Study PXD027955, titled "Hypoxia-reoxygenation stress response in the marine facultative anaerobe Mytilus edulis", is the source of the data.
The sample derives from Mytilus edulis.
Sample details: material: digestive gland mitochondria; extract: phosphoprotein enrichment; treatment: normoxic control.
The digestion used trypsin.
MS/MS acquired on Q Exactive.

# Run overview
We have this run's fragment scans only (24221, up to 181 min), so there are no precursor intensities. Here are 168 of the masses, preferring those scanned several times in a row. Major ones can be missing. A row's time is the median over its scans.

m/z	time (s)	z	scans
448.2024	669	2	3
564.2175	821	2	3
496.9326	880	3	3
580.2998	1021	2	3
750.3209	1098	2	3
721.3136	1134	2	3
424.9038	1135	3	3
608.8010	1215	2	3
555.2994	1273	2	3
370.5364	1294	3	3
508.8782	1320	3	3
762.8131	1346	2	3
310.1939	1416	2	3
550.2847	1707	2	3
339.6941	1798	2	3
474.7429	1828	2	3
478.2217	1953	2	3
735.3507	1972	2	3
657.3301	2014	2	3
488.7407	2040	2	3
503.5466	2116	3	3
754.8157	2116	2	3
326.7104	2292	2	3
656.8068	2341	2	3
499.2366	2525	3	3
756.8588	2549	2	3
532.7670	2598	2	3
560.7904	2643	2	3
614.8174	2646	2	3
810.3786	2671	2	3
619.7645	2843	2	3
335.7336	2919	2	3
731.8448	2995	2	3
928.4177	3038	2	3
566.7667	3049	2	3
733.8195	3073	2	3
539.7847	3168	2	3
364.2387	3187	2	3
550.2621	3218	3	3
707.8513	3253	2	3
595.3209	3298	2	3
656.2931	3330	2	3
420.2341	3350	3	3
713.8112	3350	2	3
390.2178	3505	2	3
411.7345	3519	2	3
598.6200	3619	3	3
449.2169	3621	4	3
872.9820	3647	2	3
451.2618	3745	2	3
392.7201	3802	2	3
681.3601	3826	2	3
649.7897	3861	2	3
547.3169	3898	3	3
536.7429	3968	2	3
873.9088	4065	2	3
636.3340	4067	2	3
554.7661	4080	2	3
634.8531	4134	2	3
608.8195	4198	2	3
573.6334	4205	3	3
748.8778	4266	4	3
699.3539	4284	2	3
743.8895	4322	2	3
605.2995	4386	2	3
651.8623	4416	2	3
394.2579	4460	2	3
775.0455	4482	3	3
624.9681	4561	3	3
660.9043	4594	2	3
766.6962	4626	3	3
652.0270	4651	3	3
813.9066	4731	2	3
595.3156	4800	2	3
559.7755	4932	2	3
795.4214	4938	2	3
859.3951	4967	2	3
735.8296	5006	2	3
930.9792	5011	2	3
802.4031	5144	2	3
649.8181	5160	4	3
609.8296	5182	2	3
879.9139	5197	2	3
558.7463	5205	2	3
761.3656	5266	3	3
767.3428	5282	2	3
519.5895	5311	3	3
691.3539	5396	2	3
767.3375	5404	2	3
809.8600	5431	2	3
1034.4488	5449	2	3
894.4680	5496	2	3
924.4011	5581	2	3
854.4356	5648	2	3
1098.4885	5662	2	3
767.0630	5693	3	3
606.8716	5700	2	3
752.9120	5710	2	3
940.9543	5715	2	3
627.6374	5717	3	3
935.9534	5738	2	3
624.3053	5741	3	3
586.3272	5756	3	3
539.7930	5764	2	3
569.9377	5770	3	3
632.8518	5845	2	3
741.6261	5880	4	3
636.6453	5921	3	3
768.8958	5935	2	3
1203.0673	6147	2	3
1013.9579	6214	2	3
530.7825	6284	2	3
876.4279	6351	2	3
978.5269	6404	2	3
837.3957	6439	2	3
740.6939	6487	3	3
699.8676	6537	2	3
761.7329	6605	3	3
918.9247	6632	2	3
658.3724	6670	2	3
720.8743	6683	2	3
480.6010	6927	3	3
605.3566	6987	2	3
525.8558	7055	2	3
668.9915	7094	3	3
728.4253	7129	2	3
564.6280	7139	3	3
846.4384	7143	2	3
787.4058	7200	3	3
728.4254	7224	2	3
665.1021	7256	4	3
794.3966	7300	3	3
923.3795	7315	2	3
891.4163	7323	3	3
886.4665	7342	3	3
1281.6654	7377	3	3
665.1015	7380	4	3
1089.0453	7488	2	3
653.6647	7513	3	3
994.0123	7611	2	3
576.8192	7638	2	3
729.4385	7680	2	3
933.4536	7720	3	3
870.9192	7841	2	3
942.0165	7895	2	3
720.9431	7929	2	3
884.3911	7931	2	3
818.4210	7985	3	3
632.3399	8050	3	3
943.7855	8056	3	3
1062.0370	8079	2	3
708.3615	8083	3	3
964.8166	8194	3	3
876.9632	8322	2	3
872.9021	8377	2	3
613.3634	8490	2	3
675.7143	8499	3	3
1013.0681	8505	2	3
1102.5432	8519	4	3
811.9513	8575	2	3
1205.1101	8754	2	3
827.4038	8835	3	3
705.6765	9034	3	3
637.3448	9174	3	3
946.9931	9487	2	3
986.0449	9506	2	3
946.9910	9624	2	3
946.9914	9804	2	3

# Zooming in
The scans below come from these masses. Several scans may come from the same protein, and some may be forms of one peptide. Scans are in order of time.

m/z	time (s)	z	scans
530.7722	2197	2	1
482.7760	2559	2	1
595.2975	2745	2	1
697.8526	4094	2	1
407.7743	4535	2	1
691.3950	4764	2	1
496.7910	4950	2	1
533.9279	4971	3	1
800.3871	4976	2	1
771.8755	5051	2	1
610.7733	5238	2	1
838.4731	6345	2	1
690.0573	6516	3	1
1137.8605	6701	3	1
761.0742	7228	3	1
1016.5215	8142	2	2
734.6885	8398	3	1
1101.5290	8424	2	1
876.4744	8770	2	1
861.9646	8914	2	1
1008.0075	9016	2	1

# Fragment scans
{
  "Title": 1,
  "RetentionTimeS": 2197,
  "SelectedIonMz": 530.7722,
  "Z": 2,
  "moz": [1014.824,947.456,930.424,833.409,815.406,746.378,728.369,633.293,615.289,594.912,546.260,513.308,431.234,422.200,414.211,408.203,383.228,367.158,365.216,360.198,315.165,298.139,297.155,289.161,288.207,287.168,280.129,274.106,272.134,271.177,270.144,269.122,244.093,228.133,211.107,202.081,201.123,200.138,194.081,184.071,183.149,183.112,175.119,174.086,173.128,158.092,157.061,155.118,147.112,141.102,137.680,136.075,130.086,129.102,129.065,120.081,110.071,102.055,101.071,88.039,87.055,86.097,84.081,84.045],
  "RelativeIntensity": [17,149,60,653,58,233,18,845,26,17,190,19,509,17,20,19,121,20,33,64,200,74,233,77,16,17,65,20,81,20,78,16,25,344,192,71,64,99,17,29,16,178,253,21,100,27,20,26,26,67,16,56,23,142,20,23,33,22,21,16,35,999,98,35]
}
Proposed peptides:
1) LNSLSDAANR	0.99
Protein: SPTA (MEDL_68699, A0A8S3VPR9)
Marked peaks: 86.097 L/I immonium, 87.055 N immonium, 88.039 D immonium, 158.092 y1-NH3, 173.128 internal SL-CO, 174.086 internal NS-CO, 175.119 y1, 183.112 internal SL-H2O, 184.071 internal NS-H2O, 200.138 a2, 201.123 internal SL, 202.081 internal NS, 211.107 b2-NH3, 228.133 b2, 272.134 y2-NH3, 287.168 a3, 289.161 y2, 297.155 b3-H2O, 298.139 b3-NH3, 315.165 b3, 360.198 y3, 408.203 y8-H2O++, 414.211 y4-NH3, 431.234 y4, 546.260 y5, 615.289 y6-H2O, 633.293 y6, 728.369 y7-H2O, 746.378 y7, 815.406 y8-H2O, 833.409 y8, 930.424 y9-NH3, 947.456 y9

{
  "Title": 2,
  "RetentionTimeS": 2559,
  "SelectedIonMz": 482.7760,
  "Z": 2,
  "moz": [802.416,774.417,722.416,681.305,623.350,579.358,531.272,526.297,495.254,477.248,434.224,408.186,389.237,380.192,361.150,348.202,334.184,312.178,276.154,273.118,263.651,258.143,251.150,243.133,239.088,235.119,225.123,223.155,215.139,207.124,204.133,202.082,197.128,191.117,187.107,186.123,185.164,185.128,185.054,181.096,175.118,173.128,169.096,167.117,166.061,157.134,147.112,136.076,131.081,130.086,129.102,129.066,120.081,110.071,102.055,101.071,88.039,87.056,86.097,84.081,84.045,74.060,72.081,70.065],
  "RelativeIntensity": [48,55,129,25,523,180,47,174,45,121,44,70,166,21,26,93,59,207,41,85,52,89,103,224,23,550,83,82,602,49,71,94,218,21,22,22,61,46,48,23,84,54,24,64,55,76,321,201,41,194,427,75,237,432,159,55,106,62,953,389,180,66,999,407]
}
Proposed peptides:
1) EIVPHIEK	0.99
Protein: DHRS4 (MEDL_55336, A0A8S3UPU8)
Marked peaks: 70.065 P immonium, 72.081 V immonium, 84.045 E-H2O immonium, 84.081 K-NH3 immonium, 86.097 L/I immonium, 102.055 a1, 110.071 H immonium, 129.102 y1-H2O, 130.086 y1-NH3, 147.112 y1, 197.128 internal VP, 207.124 internal PH-CO, 215.139 a2, 223.155 internal HI-CO, 225.123 b2-H2O, 235.119 internal PH, 243.133 b2, 251.150 internal HI, 258.143 y2-H2O, 263.651 y4++, 276.154 y2, 312.178 y5++, 334.184 internal VPH, 348.202 internal PHI, 380.192 internal HIE, 389.237 y3, 526.297 y4, 623.350 y5, 722.416 y6

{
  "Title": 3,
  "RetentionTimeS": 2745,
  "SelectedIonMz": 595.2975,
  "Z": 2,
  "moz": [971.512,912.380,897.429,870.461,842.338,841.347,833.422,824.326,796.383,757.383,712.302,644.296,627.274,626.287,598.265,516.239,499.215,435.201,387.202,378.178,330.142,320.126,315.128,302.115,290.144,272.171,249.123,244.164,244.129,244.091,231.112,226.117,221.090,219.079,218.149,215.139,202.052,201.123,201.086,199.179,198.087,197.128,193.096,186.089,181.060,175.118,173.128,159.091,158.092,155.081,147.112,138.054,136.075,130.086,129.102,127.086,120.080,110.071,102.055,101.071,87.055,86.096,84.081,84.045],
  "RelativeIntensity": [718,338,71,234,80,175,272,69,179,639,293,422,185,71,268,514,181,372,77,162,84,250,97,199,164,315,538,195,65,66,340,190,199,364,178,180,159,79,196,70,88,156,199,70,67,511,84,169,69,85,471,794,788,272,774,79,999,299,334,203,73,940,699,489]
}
Proposed peptides:
1) AM[+15.9949]TLIQPEDR	0.99
Protein: Eukaryotic translation initiation factor 3 subunit A (MEDL_7714, A0A8S3QB53)
Marked peaks: 84.045 E-H2O immonium, 86.096 L/I immonium, 101.071 Q immonium, 102.055 E immonium, 155.081 b2-CH4SO, 158.092 y1-NH3, 175.118 y1, 219.079 b2, 290.144 y2, 302.115 b3-H2O, 320.126 b3, 499.215 y4-NH3, 516.239 y4, 626.287 y5-H2O, 627.274 y5-NH3, 644.296 y5, 757.383 y6, 870.461 y7, 971.512 y8
Likely interfering peptide: EFAENYGC[+57.0215]AK, 2+, precursor 594.75. Ions: 147.112 y1, 218.149 y2, 378.178 y3, 435.201 y4, 598.265 y5, 712.302 y6, 841.347 y7, 912.380 y8

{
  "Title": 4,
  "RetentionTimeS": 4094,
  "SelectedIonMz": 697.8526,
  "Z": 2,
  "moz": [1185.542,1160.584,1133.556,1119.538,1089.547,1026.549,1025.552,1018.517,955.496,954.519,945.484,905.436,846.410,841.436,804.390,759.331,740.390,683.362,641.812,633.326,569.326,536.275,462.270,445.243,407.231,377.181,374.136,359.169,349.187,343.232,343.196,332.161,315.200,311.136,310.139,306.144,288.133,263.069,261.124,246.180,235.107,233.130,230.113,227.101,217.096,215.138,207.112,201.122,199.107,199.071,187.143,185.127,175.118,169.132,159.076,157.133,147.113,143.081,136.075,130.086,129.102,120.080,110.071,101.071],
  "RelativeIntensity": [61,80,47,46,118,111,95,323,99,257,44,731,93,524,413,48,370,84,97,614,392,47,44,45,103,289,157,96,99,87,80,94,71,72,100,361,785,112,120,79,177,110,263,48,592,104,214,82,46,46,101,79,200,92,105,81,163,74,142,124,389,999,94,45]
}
Proposed peptides:
1) FSAALTGNPEM[+15.9949]LK	0.99
Protein: DHRS4 (MEDL_55336, A0A8S3UPU8)
Marked peaks: 120.080 F immonium, 129.102 y1-H2O, 130.086 y1-NH3, 143.081 internal AA, 147.113 y1, 157.133 internal AL-CO, 159.076 internal SA, 185.127 internal AL, 187.143 internal LT-CO, 199.107 internal PE-CO, 207.112 a2, 215.138 internal LT, 217.096 b2-H2O, 227.101 internal PE, 230.113 internal SAA, 233.130 internal M[+15.9949]L-CO, 235.107 b2, 261.124 internal M[+15.9949]L, 288.133 b3-H2O, 306.144 b3, 343.196 internal SAAL, 343.232 y3-CH4SO, 349.187 a4, 359.169 b4-H2O, 374.136 internal PEM[+15.9949], 377.181 b4, 407.231 y3, 536.275 y4, 569.326 y5-CH4SO, 633.326 y5, 740.390 y7-CH4SO, 804.390 y7, 841.436 y8-CH4SO, 905.436 y8, 954.519 y9-CH4SO, 1018.517 y9, 1025.552 y10-CH4SO, 1026.549 y10-CH4SO isotope, 1089.547 y10, 1160.584 y11

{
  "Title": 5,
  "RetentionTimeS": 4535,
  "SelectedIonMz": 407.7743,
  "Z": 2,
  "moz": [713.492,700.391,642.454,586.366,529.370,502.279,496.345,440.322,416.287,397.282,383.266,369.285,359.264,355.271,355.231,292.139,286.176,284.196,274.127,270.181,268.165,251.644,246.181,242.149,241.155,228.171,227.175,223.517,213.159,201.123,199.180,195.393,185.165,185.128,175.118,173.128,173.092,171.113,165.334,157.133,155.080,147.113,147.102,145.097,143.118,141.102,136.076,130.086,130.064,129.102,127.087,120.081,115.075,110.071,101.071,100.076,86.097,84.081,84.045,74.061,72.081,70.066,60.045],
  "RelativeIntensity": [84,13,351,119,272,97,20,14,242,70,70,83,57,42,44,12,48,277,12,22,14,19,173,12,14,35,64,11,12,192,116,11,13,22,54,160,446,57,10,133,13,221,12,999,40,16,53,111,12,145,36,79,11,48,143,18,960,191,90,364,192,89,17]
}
Proposed peptides:
1) TALLGLVK	0.99
Protein: DHRS4 (MEDL_55336, A0A8S3UPU8)
Marked peaks: 72.081 V immonium, 74.061 a1, 84.081 K-NH3 immonium, 86.097 L/I immonium, 129.102 y1-H2O, 130.086 y1-NH3, 143.118 internal LG-CO, 145.097 a2, 147.113 y1, 155.080 b2-H2O, 157.133 internal AL-CO, 171.113 internal LG, 173.092 b2, 185.128 internal AL, 185.165 internal LV-CO, 199.180 internal LL-CO, 213.159 internal LV, 227.175 internal LL, 228.171 y2-H2O, 246.181 y2, 268.165 b3-H2O, 270.181 internal GLV, 284.196 internal LLG, 286.176 b3, 355.231 internal ALLG, 359.264 y3, 383.266 internal LGLV, 397.282 internal LLGL, 416.287 y4, 529.370 y5, 642.454 y6, 713.492 y7

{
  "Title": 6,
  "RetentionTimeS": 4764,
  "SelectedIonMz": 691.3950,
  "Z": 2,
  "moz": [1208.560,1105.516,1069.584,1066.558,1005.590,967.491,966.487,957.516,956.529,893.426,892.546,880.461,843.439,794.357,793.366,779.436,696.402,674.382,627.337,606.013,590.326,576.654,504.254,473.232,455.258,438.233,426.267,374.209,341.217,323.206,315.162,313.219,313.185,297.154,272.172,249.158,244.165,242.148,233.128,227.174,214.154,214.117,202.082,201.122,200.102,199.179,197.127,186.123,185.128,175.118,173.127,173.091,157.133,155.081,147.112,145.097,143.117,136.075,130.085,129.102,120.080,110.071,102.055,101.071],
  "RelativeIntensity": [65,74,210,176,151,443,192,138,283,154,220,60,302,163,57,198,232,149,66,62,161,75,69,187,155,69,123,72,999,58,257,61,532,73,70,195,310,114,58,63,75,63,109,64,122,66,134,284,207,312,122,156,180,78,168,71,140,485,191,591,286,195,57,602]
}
Proposed peptides:
1) LAQLLM[+15.9949]LQNPPK	0.99
Protein: Eukaryotic translation initiation factor 3 subunit A (MEDL_7714, A0A8S3QB53)
Marked peaks: 101.071 Q immonium, 129.102 y1-H2O, 130.085 y1-NH3, 147.112 y1, 157.133 a2, 185.128 b2, 244.165 y2, 313.185 b3, 323.206 y3-H2O, 341.217 y3, 374.209 internal LLM[+15.9949], 426.267 b4, 438.233 y4-NH3, 455.258 y4, 696.402 y6, 779.436 y7-CH4SO, 843.439 y7, 956.529 y8

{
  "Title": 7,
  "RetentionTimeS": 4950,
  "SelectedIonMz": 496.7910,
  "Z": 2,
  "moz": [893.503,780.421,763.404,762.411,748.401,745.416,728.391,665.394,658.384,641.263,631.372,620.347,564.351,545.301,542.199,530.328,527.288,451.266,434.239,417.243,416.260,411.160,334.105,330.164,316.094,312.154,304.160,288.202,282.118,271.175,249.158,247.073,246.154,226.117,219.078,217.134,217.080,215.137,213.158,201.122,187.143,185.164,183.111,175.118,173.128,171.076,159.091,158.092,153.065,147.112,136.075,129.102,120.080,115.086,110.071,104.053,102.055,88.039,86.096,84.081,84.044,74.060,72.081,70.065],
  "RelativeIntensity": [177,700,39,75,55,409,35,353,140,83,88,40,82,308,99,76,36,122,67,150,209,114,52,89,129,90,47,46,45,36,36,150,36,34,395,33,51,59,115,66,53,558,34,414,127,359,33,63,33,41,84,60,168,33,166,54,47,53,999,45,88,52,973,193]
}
Proposed peptides:
1) VLDTLYLR	0.99
Protein: SLC4A7 (MEDL_56183, A0A8S3UJN4)
Marked peaks: 72.081 V immonium, 74.060 T immonium, 86.096 L/I immonium, 88.039 D immonium, 136.075 Y immonium, 158.092 y1-NH3, 175.118 y1, 185.164 a2, 187.143 internal TL-CO, 213.158 b2, 215.137 internal TL, 217.080 internal DT, 271.175 y2-NH3, 288.202 y2, 312.154 internal LDT-H2O, 330.164 internal LDT, 434.239 y3-NH3, 451.266 y3, 564.351 y4, 665.394 y5, 762.411 y6-H2O, 780.421 y6, 893.503 y7

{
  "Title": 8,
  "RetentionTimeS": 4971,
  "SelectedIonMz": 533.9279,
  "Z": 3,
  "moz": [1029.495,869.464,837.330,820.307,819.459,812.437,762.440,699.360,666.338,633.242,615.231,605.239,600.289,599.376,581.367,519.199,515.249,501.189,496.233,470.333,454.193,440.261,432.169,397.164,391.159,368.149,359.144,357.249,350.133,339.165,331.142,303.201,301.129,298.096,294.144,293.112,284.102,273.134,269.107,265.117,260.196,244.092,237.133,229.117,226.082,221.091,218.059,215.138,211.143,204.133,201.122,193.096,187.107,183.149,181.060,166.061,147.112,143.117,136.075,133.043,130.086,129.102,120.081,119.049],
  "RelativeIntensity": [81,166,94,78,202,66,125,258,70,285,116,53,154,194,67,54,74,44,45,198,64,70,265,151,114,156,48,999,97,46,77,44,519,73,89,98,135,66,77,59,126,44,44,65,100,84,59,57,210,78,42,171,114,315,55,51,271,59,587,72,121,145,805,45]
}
Proposed peptides:
1) ENLDVC[+57.0215]GIVC[+57.0215]HVGK	0.99
Protein: DHRS4 (MEDL_55336, A0A8S3UPU8)
Marked peaks: 129.102 y1-H2O, 130.086 y1-NH3, 133.043 C(cam) immonium, 147.112 y1, 187.107 y2-NH3, 204.133 y2, 226.082 b2-H2O, 244.092 b2, 303.201 y3, 339.165 b3-H2O, 440.261 y4, 454.193 b4-H2O, 515.249 y9++, 600.289 y5, 699.360 y6, 812.437 y7, 869.464 y8, 1029.495 y9
Likely interfering peptide: YHMSNFGYEIPIK, 3+, precursor 533.59. Ions: 260.196 y2, 301.129 b2, 357.249 y3, 432.169 b3, 470.333 y4, 519.199 b4, 599.376 y5, 633.242 b5, 762.440 y6, 819.459 y7, 837.330 b7

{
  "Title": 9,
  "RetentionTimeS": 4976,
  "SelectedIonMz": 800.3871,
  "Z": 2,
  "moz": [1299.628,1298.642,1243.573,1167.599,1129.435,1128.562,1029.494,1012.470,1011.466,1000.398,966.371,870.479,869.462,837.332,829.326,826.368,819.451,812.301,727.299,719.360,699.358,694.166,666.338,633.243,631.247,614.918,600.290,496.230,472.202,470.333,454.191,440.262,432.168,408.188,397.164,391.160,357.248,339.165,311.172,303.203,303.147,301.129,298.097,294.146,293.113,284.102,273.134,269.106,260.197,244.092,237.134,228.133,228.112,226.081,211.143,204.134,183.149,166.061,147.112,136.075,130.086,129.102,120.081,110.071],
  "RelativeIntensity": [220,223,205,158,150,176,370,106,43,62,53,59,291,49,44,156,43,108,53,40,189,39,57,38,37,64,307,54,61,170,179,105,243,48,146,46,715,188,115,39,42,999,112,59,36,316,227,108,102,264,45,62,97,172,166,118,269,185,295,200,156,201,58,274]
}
The same neutral mass as scan 8, at another charge and at about the same time. The peaks in common include scan 8's y1, y2, y3, y4, y5, y6, y8 and y9.
Proposed peptides:
1) ENLDVC[+57.0215]GIVC[+57.0215]HVGK	0.99
Protein: DHRS4 (MEDL_55336, A0A8S3UPU8)
Marked peaks: 110.071 H immonium, 129.102 y1-H2O, 130.086 y1-NH3, 147.112 y1, 204.134 y2, 226.081 b2-H2O, 244.092 b2, 303.203 y3, 339.165 b3-H2O, 397.164 internal VC[+57.0215]H, 440.262 y4, 454.191 b4-H2O, 472.202 b4, 496.230 internal VC[+57.0215]HV, 600.290 y5, 699.358 y6, 869.462 y8, 1012.470 y9-NH3, 1029.494 y9, 1128.562 y10

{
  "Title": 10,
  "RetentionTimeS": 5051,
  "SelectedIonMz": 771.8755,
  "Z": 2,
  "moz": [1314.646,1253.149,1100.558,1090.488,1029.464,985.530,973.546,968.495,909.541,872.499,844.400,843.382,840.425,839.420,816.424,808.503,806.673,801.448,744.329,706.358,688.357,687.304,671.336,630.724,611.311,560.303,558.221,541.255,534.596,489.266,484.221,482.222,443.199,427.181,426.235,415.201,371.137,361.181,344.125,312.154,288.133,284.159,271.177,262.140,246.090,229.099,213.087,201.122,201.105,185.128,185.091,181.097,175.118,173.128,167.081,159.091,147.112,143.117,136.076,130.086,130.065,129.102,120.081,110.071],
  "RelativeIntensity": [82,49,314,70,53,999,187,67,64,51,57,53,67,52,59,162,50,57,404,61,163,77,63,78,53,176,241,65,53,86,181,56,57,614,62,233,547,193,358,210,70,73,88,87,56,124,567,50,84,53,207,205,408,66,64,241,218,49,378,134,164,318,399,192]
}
Proposed peptides: unidentified

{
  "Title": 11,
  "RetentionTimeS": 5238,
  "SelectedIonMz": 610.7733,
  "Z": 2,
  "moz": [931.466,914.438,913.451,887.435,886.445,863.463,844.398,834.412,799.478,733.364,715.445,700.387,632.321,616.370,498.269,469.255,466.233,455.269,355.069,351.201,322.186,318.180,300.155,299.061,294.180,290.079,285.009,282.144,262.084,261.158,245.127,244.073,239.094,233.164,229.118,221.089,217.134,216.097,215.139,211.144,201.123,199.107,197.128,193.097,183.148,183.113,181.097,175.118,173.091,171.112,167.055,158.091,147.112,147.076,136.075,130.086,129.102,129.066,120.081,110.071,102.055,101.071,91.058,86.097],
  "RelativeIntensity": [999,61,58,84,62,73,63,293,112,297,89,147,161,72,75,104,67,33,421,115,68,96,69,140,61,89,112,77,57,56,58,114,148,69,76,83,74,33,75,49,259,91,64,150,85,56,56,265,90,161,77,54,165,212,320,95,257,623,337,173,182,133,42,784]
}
Proposed peptides:
1) EC[+57.0215]PTTYFFR	0.99
Protein: Thioredoxin domain-containing protein (MEDL_36441, A0A8S3SY22)
Marked peaks: 102.055 a1, 120.081 F immonium, 136.075 Y immonium, 158.091 y1-NH3, 175.118 y1, 262.084 a2, 282.144 internal PTT-H2O, 290.079 b2, 300.155 internal PTT, 322.186 y2, 466.233 y7++, 469.255 y3, 632.321 y4, 733.364 y5, 834.412 y6, 913.451 y7-H2O, 914.438 y7-NH3, 931.466 y7

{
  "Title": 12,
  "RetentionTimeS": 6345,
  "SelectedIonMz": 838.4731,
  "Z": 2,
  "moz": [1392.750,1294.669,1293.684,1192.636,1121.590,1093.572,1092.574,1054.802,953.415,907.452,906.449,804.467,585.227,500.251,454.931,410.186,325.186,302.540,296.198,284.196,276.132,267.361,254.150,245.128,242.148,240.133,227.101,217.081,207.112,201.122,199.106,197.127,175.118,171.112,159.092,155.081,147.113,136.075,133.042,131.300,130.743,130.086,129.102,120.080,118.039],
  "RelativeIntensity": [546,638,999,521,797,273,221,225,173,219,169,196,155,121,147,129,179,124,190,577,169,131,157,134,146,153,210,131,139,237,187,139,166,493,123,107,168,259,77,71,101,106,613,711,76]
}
Proposed peptides:
1) VAIVTASTEGIGFAIAR	0.90
Protein: DHRS4 (MEDL_55336, A0A8S3UPU8)
Marked peaks: 120.080 F immonium, 171.112 b2, 175.118 y1, 201.122 internal VT, 276.132 internal GFA, 284.196 b3, 804.467 y8, 1121.590 y11, 1192.636 y12, 1293.684 y13, 1392.750 y14

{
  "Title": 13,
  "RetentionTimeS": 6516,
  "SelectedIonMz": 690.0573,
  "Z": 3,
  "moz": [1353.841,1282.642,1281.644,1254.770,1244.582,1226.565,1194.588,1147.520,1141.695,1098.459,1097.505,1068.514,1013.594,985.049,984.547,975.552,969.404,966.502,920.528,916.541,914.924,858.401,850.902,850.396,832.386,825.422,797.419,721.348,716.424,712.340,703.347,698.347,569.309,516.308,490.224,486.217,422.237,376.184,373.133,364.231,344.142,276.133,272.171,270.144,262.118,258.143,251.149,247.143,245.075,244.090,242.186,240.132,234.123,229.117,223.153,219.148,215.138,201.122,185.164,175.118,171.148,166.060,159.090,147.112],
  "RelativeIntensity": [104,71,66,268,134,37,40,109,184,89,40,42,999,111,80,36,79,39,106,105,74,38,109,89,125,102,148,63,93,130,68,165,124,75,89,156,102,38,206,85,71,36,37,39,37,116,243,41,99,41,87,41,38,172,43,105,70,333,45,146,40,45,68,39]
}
Proposed peptides:
1) VEDEQ[+0.9840]LVLKPSLSIELVR	0.70
2) VEDEQLVLKPSLSIELVR at M+1	0.25
The extra dalton could be deamidation or an isotope peak.
Protein: Inactive rhomboid protein 2 (MEDL_40396, A0A8S3T0R8)
Marked peaks (top candidate): 175.118 y1, 201.122 a2, 229.117 b2, 242.186 internal LK, 245.075 internal ED, 344.142 b3, 516.308 y4, 716.424 y6, 916.541 y8, 920.528 y16++, 985.049 y17++, 1013.594 y9, 1141.695 y10, 1254.770 y11, 1353.841 y12

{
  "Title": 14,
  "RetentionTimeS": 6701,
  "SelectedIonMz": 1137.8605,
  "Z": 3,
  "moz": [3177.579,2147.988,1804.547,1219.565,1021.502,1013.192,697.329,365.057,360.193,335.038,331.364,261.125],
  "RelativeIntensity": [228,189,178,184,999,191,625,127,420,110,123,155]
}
Proposed peptides:
1) M[+15.9949]LVEQC[+57.0215]LAPEESELEKNEEDPNIPYFDR at M+1	0.55
Protein: ATPeF0F6 (MEDL_19909, A0A8S3R897), if the peptide is right
Marked peaks: 261.125 b2, 360.193 b3, 697.329 y5, 1021.502 y8

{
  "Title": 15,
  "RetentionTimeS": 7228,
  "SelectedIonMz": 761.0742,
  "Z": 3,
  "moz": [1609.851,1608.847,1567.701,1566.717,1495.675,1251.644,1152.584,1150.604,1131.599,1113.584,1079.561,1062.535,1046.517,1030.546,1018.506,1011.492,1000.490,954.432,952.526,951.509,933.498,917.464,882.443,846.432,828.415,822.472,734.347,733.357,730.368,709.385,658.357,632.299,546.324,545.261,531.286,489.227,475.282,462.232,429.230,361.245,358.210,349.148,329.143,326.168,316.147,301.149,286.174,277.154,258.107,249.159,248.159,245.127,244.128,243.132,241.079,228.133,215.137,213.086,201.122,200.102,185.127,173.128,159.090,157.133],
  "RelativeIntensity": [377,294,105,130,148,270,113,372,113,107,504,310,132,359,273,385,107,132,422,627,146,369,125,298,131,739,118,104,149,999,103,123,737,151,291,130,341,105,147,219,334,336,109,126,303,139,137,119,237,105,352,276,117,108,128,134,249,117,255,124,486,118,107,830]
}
Proposed peptides:
1) ALTSGDKPFITAQELYANLTK	0.99
Protein: SPTA (MEDL_68699, A0A8S3VPR9)
Marked peaks: 157.133 a2, 185.127 b2, 200.102 internal AQ, 215.137 internal LT, 228.133 internal NL, 243.132 internal EL, 244.128 internal DK, 245.127 internal PF, 248.159 y2, 249.159 internal LY-CO, 258.107 internal QE, 277.154 internal LY, 286.174 b3, 301.149 internal GDK, 329.143 internal AQE, 349.148 internal YAN, 358.210 internal PFI, 361.245 y3, 462.232 internal LYAN, 475.282 y4, 531.286 y9-H2O++, 545.261 b6, 546.324 y5, 709.385 y6, 730.368 b14++, 822.472 y7, 917.464 b9, 933.498 y8-H2O, 951.509 y8, 1030.546 b10, 1062.535 y9-NH3, 1079.561 y9, 1113.584 b11-H2O, 1131.599 b11, 1150.604 y10, 1251.644 y11, 1608.847 y14, 1609.851 y14 isotope

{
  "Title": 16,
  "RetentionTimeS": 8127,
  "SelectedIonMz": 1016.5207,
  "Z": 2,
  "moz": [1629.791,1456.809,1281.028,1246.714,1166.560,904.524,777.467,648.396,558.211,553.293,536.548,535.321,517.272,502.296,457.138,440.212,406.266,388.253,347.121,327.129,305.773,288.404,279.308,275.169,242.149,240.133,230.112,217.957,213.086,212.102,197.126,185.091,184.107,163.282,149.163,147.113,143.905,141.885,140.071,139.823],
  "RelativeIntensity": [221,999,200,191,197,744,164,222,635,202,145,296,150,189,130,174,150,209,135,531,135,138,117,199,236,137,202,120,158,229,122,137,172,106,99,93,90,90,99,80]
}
Proposed peptides:
1) QTSSGDPNDLIQQLFIQK	0.90
Protein: ATPeF0F6 (MEDL_19909, A0A8S3R897)
Marked peaks: 147.113 y1, 212.102 b2-H2O, 213.086 b2-NH3, 230.112 b2, 242.149 internal IQ, 275.169 y2, 327.129 internal DPN, 347.121 internal SSGD, 388.253 y3, 440.212 internal PNDL, 502.296 internal QLFI, 517.272 internal QQLF, 535.321 y4, 553.293 internal PNDLI, 558.211 b6-H2O, 904.524 y7, 1456.809 y12

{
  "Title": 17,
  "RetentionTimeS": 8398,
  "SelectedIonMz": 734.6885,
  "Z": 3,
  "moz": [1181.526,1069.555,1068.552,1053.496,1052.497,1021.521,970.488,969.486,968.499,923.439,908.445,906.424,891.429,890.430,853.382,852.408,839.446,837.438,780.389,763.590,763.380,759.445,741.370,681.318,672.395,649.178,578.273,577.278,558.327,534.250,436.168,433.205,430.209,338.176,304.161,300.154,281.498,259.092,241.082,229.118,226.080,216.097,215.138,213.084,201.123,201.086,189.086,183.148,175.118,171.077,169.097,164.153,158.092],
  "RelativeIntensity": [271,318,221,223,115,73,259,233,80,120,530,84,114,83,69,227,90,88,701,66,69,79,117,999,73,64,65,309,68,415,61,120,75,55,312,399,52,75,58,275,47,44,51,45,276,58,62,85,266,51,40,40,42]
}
Proposed peptides:
1) FPAFNFQAEELQVFTEER	0.99
Protein: ATPeF0F6 (MEDL_19909, A0A8S3R897)
Marked peaks: 158.092 y1-NH3, 169.097 internal PA, 175.118 y1, 201.086 internal AE, 241.082 internal EE-H2O, 259.092 internal EE, 304.161 y2, 430.209 internal PAFN, 433.205 y3, 534.250 y4, 577.278 b5, 681.318 y5, 780.389 y6, 852.408 b7, 890.430 y7-H2O, 891.429 y7-NH3, 908.445 y7, 923.439 b8, 1021.521 y8, 1181.526 b10

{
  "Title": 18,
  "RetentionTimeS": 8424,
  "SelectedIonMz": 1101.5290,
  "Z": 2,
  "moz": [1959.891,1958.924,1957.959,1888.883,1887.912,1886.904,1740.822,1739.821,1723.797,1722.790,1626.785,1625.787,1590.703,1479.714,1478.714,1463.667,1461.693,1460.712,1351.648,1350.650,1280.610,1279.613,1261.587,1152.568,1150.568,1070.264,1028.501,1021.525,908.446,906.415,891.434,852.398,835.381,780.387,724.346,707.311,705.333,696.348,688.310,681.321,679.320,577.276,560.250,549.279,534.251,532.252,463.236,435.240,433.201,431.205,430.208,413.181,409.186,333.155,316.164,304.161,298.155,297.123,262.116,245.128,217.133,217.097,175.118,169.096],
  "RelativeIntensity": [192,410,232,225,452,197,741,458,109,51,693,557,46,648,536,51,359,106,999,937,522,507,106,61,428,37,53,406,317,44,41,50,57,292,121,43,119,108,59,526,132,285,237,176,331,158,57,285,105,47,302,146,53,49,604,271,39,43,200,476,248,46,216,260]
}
Same neutral mass as scan 17, in a different charge state and at about the same time. The peaks in common include that scan's y1, y2, y3, y4, y5, y6, y7 and y8.
Proposed peptides:
1) FPAFNFQAEELQVFTEER	0.99
Protein: ATPeF0F6 (MEDL_19909, A0A8S3R897)
Marked peaks: 169.096 internal PA, 175.118 y1, 217.133 a2, 245.128 b2, 262.116 internal FN, 298.155 b3-H2O, 304.161 y2, 316.164 b3, 333.155 internal AFN, 409.186 internal FNF, 430.208 internal PAFN, 433.201 y3, 435.240 a4, 463.236 b4, 534.251 y4, 549.279 a5, 560.250 b5-NH3, 577.276 b5, 681.321 y5, 696.348 a6, 705.333 internal PAFNFQ, 707.311 b6-NH3, 724.346 b6, 780.387 y6, 835.381 b7-NH3, 852.398 b7, 906.415 b8-NH3, 908.446 y7, 1021.525 y8, 1150.568 y9, 1279.613 y10, 1280.610 y10 isotope, 1350.650 y11, 1351.648 y11 isotope, 1460.712 y12-H2O, 1461.693 y12-NH3, 1478.714 y12, 1479.714 y12 isotope, 1625.787 y13, 1626.785 y13 isotope, 1722.790 y14-NH3, 1739.821 y14, 1740.822 y14 isotope, 1886.904 y15

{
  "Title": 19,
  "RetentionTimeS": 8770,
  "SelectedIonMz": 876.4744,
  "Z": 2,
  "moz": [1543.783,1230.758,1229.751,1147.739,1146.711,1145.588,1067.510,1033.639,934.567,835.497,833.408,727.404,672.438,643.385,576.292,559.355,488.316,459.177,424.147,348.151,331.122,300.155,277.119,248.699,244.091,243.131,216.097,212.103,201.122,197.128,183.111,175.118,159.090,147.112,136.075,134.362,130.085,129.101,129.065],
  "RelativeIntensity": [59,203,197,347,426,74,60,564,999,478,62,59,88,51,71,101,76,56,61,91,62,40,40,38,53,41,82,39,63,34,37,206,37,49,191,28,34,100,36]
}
Proposed peptides:
1) TNDQM[+15.9949]LVVYLASLIR	0.99
Protein: PSMD7 (MEDL_22434, A0A8S3RNU0)
Marked peaks: 136.075 Y immonium, 175.118 y1, 183.111 internal SL-H2O, 201.122 internal SL, 216.097 b2, 244.091 internal DQ, 331.122 b3, 459.177 b4, 488.316 y4, 559.355 y5, 672.438 y6, 835.497 y7, 934.567 y8, 1033.639 y9, 1146.711 y10, 1229.751 y11-CH4SO, 1230.758 y11-CH4SO isotope

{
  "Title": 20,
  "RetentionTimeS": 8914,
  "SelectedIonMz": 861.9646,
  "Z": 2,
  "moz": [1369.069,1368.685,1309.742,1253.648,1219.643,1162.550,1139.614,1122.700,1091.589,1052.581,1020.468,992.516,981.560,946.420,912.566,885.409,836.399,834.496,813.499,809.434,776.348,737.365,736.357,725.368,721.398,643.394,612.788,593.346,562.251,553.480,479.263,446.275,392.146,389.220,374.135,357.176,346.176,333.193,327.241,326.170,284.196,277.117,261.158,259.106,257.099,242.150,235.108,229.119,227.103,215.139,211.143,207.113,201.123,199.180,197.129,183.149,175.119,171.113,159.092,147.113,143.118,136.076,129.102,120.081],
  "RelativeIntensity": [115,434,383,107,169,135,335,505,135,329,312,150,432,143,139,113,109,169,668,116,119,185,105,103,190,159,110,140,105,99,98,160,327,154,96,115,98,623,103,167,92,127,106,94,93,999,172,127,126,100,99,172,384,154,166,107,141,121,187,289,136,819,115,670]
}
Proposed peptides:
1) AGLIDNSAFLQFIWK	0.99
Protein: SPTA (MEDL_68699, A0A8S3VPR9)
Marked peaks: 120.081 F immonium, 129.102 y1-H2O, 147.113 y1, 159.092 W immonium, 242.150 b3, 284.196 internal GLI, 333.193 y2, 389.220 internal FLQ, 446.275 y3, 593.346 y4, 721.398 y5, 834.496 y6, 981.560 y7, 1052.581 y8, 1139.614 y9, 1253.648 y10, 1368.685 y11

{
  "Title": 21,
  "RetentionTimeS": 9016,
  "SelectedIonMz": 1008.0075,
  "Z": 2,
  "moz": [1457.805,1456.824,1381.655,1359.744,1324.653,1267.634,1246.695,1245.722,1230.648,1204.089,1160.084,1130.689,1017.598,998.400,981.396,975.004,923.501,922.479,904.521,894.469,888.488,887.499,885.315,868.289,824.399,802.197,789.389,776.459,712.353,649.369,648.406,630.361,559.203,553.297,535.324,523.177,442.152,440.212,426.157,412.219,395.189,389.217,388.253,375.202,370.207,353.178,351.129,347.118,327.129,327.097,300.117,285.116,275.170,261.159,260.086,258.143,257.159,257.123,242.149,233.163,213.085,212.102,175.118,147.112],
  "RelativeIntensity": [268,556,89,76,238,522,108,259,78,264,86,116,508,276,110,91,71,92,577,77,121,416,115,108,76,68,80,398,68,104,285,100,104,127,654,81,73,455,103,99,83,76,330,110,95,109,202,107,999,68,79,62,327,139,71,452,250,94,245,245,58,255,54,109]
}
Compared with scan 16, this peptide measures about 17.03 Da lighter. The peaks in common include scan 16's y1, y2, y3, y4, y7 and y12. Shifted by that mass: that scan's b2 to 213.085.
Proposed peptides:
1) [-17.0265]-QTSSGDPNDLIQQLFIQK	0.99
Protein: ATPeF0F6 (MEDL_19909, A0A8S3R897)
Marked peaks: 147.112 y1, 212.102 internal PN, 213.085 b2, 233.163 internal LF-CO, 242.149 internal IQ, 257.123 internal QQ, 257.159 y2-H2O, 258.143 y2-NH3, 260.086 internal SGD, 261.159 internal LF, 275.170 y2, 300.117 b3, 327.129 internal DPN, 347.118 internal SSGD, 370.207 internal IQQ, 388.253 y3, 389.217 internal QLF, 426.157 b5-H2O, 440.212 internal PNDL, 442.152 internal DPND, 535.324 y4, 553.297 internal PNDLI, 559.203 b6, 648.406 y5, 776.459 y6, 868.289 b9-NH3, 885.315 b9, 887.499 y7-NH3, 904.521 y7, 998.400 b10, 1017.598 y8, 1130.689 y9, 1245.722 y10, 1359.744 y11, 1456.824 y12

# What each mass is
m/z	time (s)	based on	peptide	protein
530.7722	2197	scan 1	LNSLSDAANR	SPTA (A0A8S3VPR9)
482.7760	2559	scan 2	EIVPHIEK	DHRS4 (A0A8S3UPU8)
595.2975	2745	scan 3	AM[+15.9949]TLIQPEDR	Eukaryotic translation initiation factor 3 subunit A (A0A8S3QB53)
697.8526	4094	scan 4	FSAALTGNPEM[+15.9949]LK	DHRS4 (A0A8S3UPU8)
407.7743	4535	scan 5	TALLGLVK	DHRS4 (A0A8S3UPU8)
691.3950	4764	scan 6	LAQLLM[+15.9949]LQNPPK	Eukaryotic translation initiation factor 3 subunit A (A0A8S3QB53)
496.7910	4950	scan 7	VLDTLYLR	SLC4A7 (A0A8S3UJN4)
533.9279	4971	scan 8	ENLDVC[+57.0215]GIVC[+57.0215]HVGK	DHRS4 (A0A8S3UPU8)
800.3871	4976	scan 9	ENLDVC[+57.0215]GIVC[+57.0215]HVGK	DHRS4 (A0A8S3UPU8)
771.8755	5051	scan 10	no label	-
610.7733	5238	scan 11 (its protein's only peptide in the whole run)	EC[+57.0215]PTTYFFR	Thioredoxin domain-containing protein (A0A8S3SY22) (rests on one peptide)
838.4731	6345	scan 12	VAIVTASTEGIGFAIAR	DHRS4 (A0A8S3UPU8)
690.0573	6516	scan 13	VEDEQ[+0.9840]LVLKPSLSIELVR (uncertain)	Inactive rhomboid protein 2 (A0A8S3T0R8)
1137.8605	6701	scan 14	M[+15.9949]LVEQC[+57.0215]LAPEESELEKNEEDPNIPYFDR at M+1 (uncertain)	ATPeF0F6 (A0A8S3R897), if the peptide is right
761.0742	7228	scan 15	ALTSGDKPFITAQELYANLTK	SPTA (A0A8S3VPR9)
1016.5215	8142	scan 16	QTSSGDPNDLIQQLFIQK	ATPeF0F6 (A0A8S3R897)
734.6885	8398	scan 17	FPAFNFQAEELQVFTEER	ATPeF0F6 (A0A8S3R897)
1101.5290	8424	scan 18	FPAFNFQAEELQVFTEER	ATPeF0F6 (A0A8S3R897)
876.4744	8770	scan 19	TNDQM[+15.9949]LVVYLASLIR	PSMD7 (A0A8S3RNU0)
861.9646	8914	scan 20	AGLIDNSAFLQFIWK	SPTA (A0A8S3VPR9)
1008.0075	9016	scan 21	[-17.0265]-QTSSGDPNDLIQQLFIQK	ATPeF0F6 (A0A8S3R897)

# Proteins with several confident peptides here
- Scans 1, 15 and 20: 3 peptides of SPTA (MEDL_68699, A0A8S3VPR9). These scans cover residues 22-31, 34-48 and 458-478 of its 515 residues.
- Scans 2, 4, 5, 8, 9 and 12: 5 peptides of DHRS4 (MEDL_55336, A0A8S3UPU8). These scans cover residues 27-43, 72-85, 144-151, 180-187 and 212-224 of its 271 residues.
- Scans 3 and 6: 2 peptides of Eukaryotic translation initiation factor 3 subunit A (MEDL_7714, A0A8S3QB53). These scans cover residues 355-366 and 529-538 of its 1227 residues.
- Scans 16, 17, 18 and 21: 2 peptides of ATPeF0F6 (MEDL_19909, A0A8S3R897). These scans cover residues 229-246 and 296-313 of its 348 residues. Scan 14 may belong here too.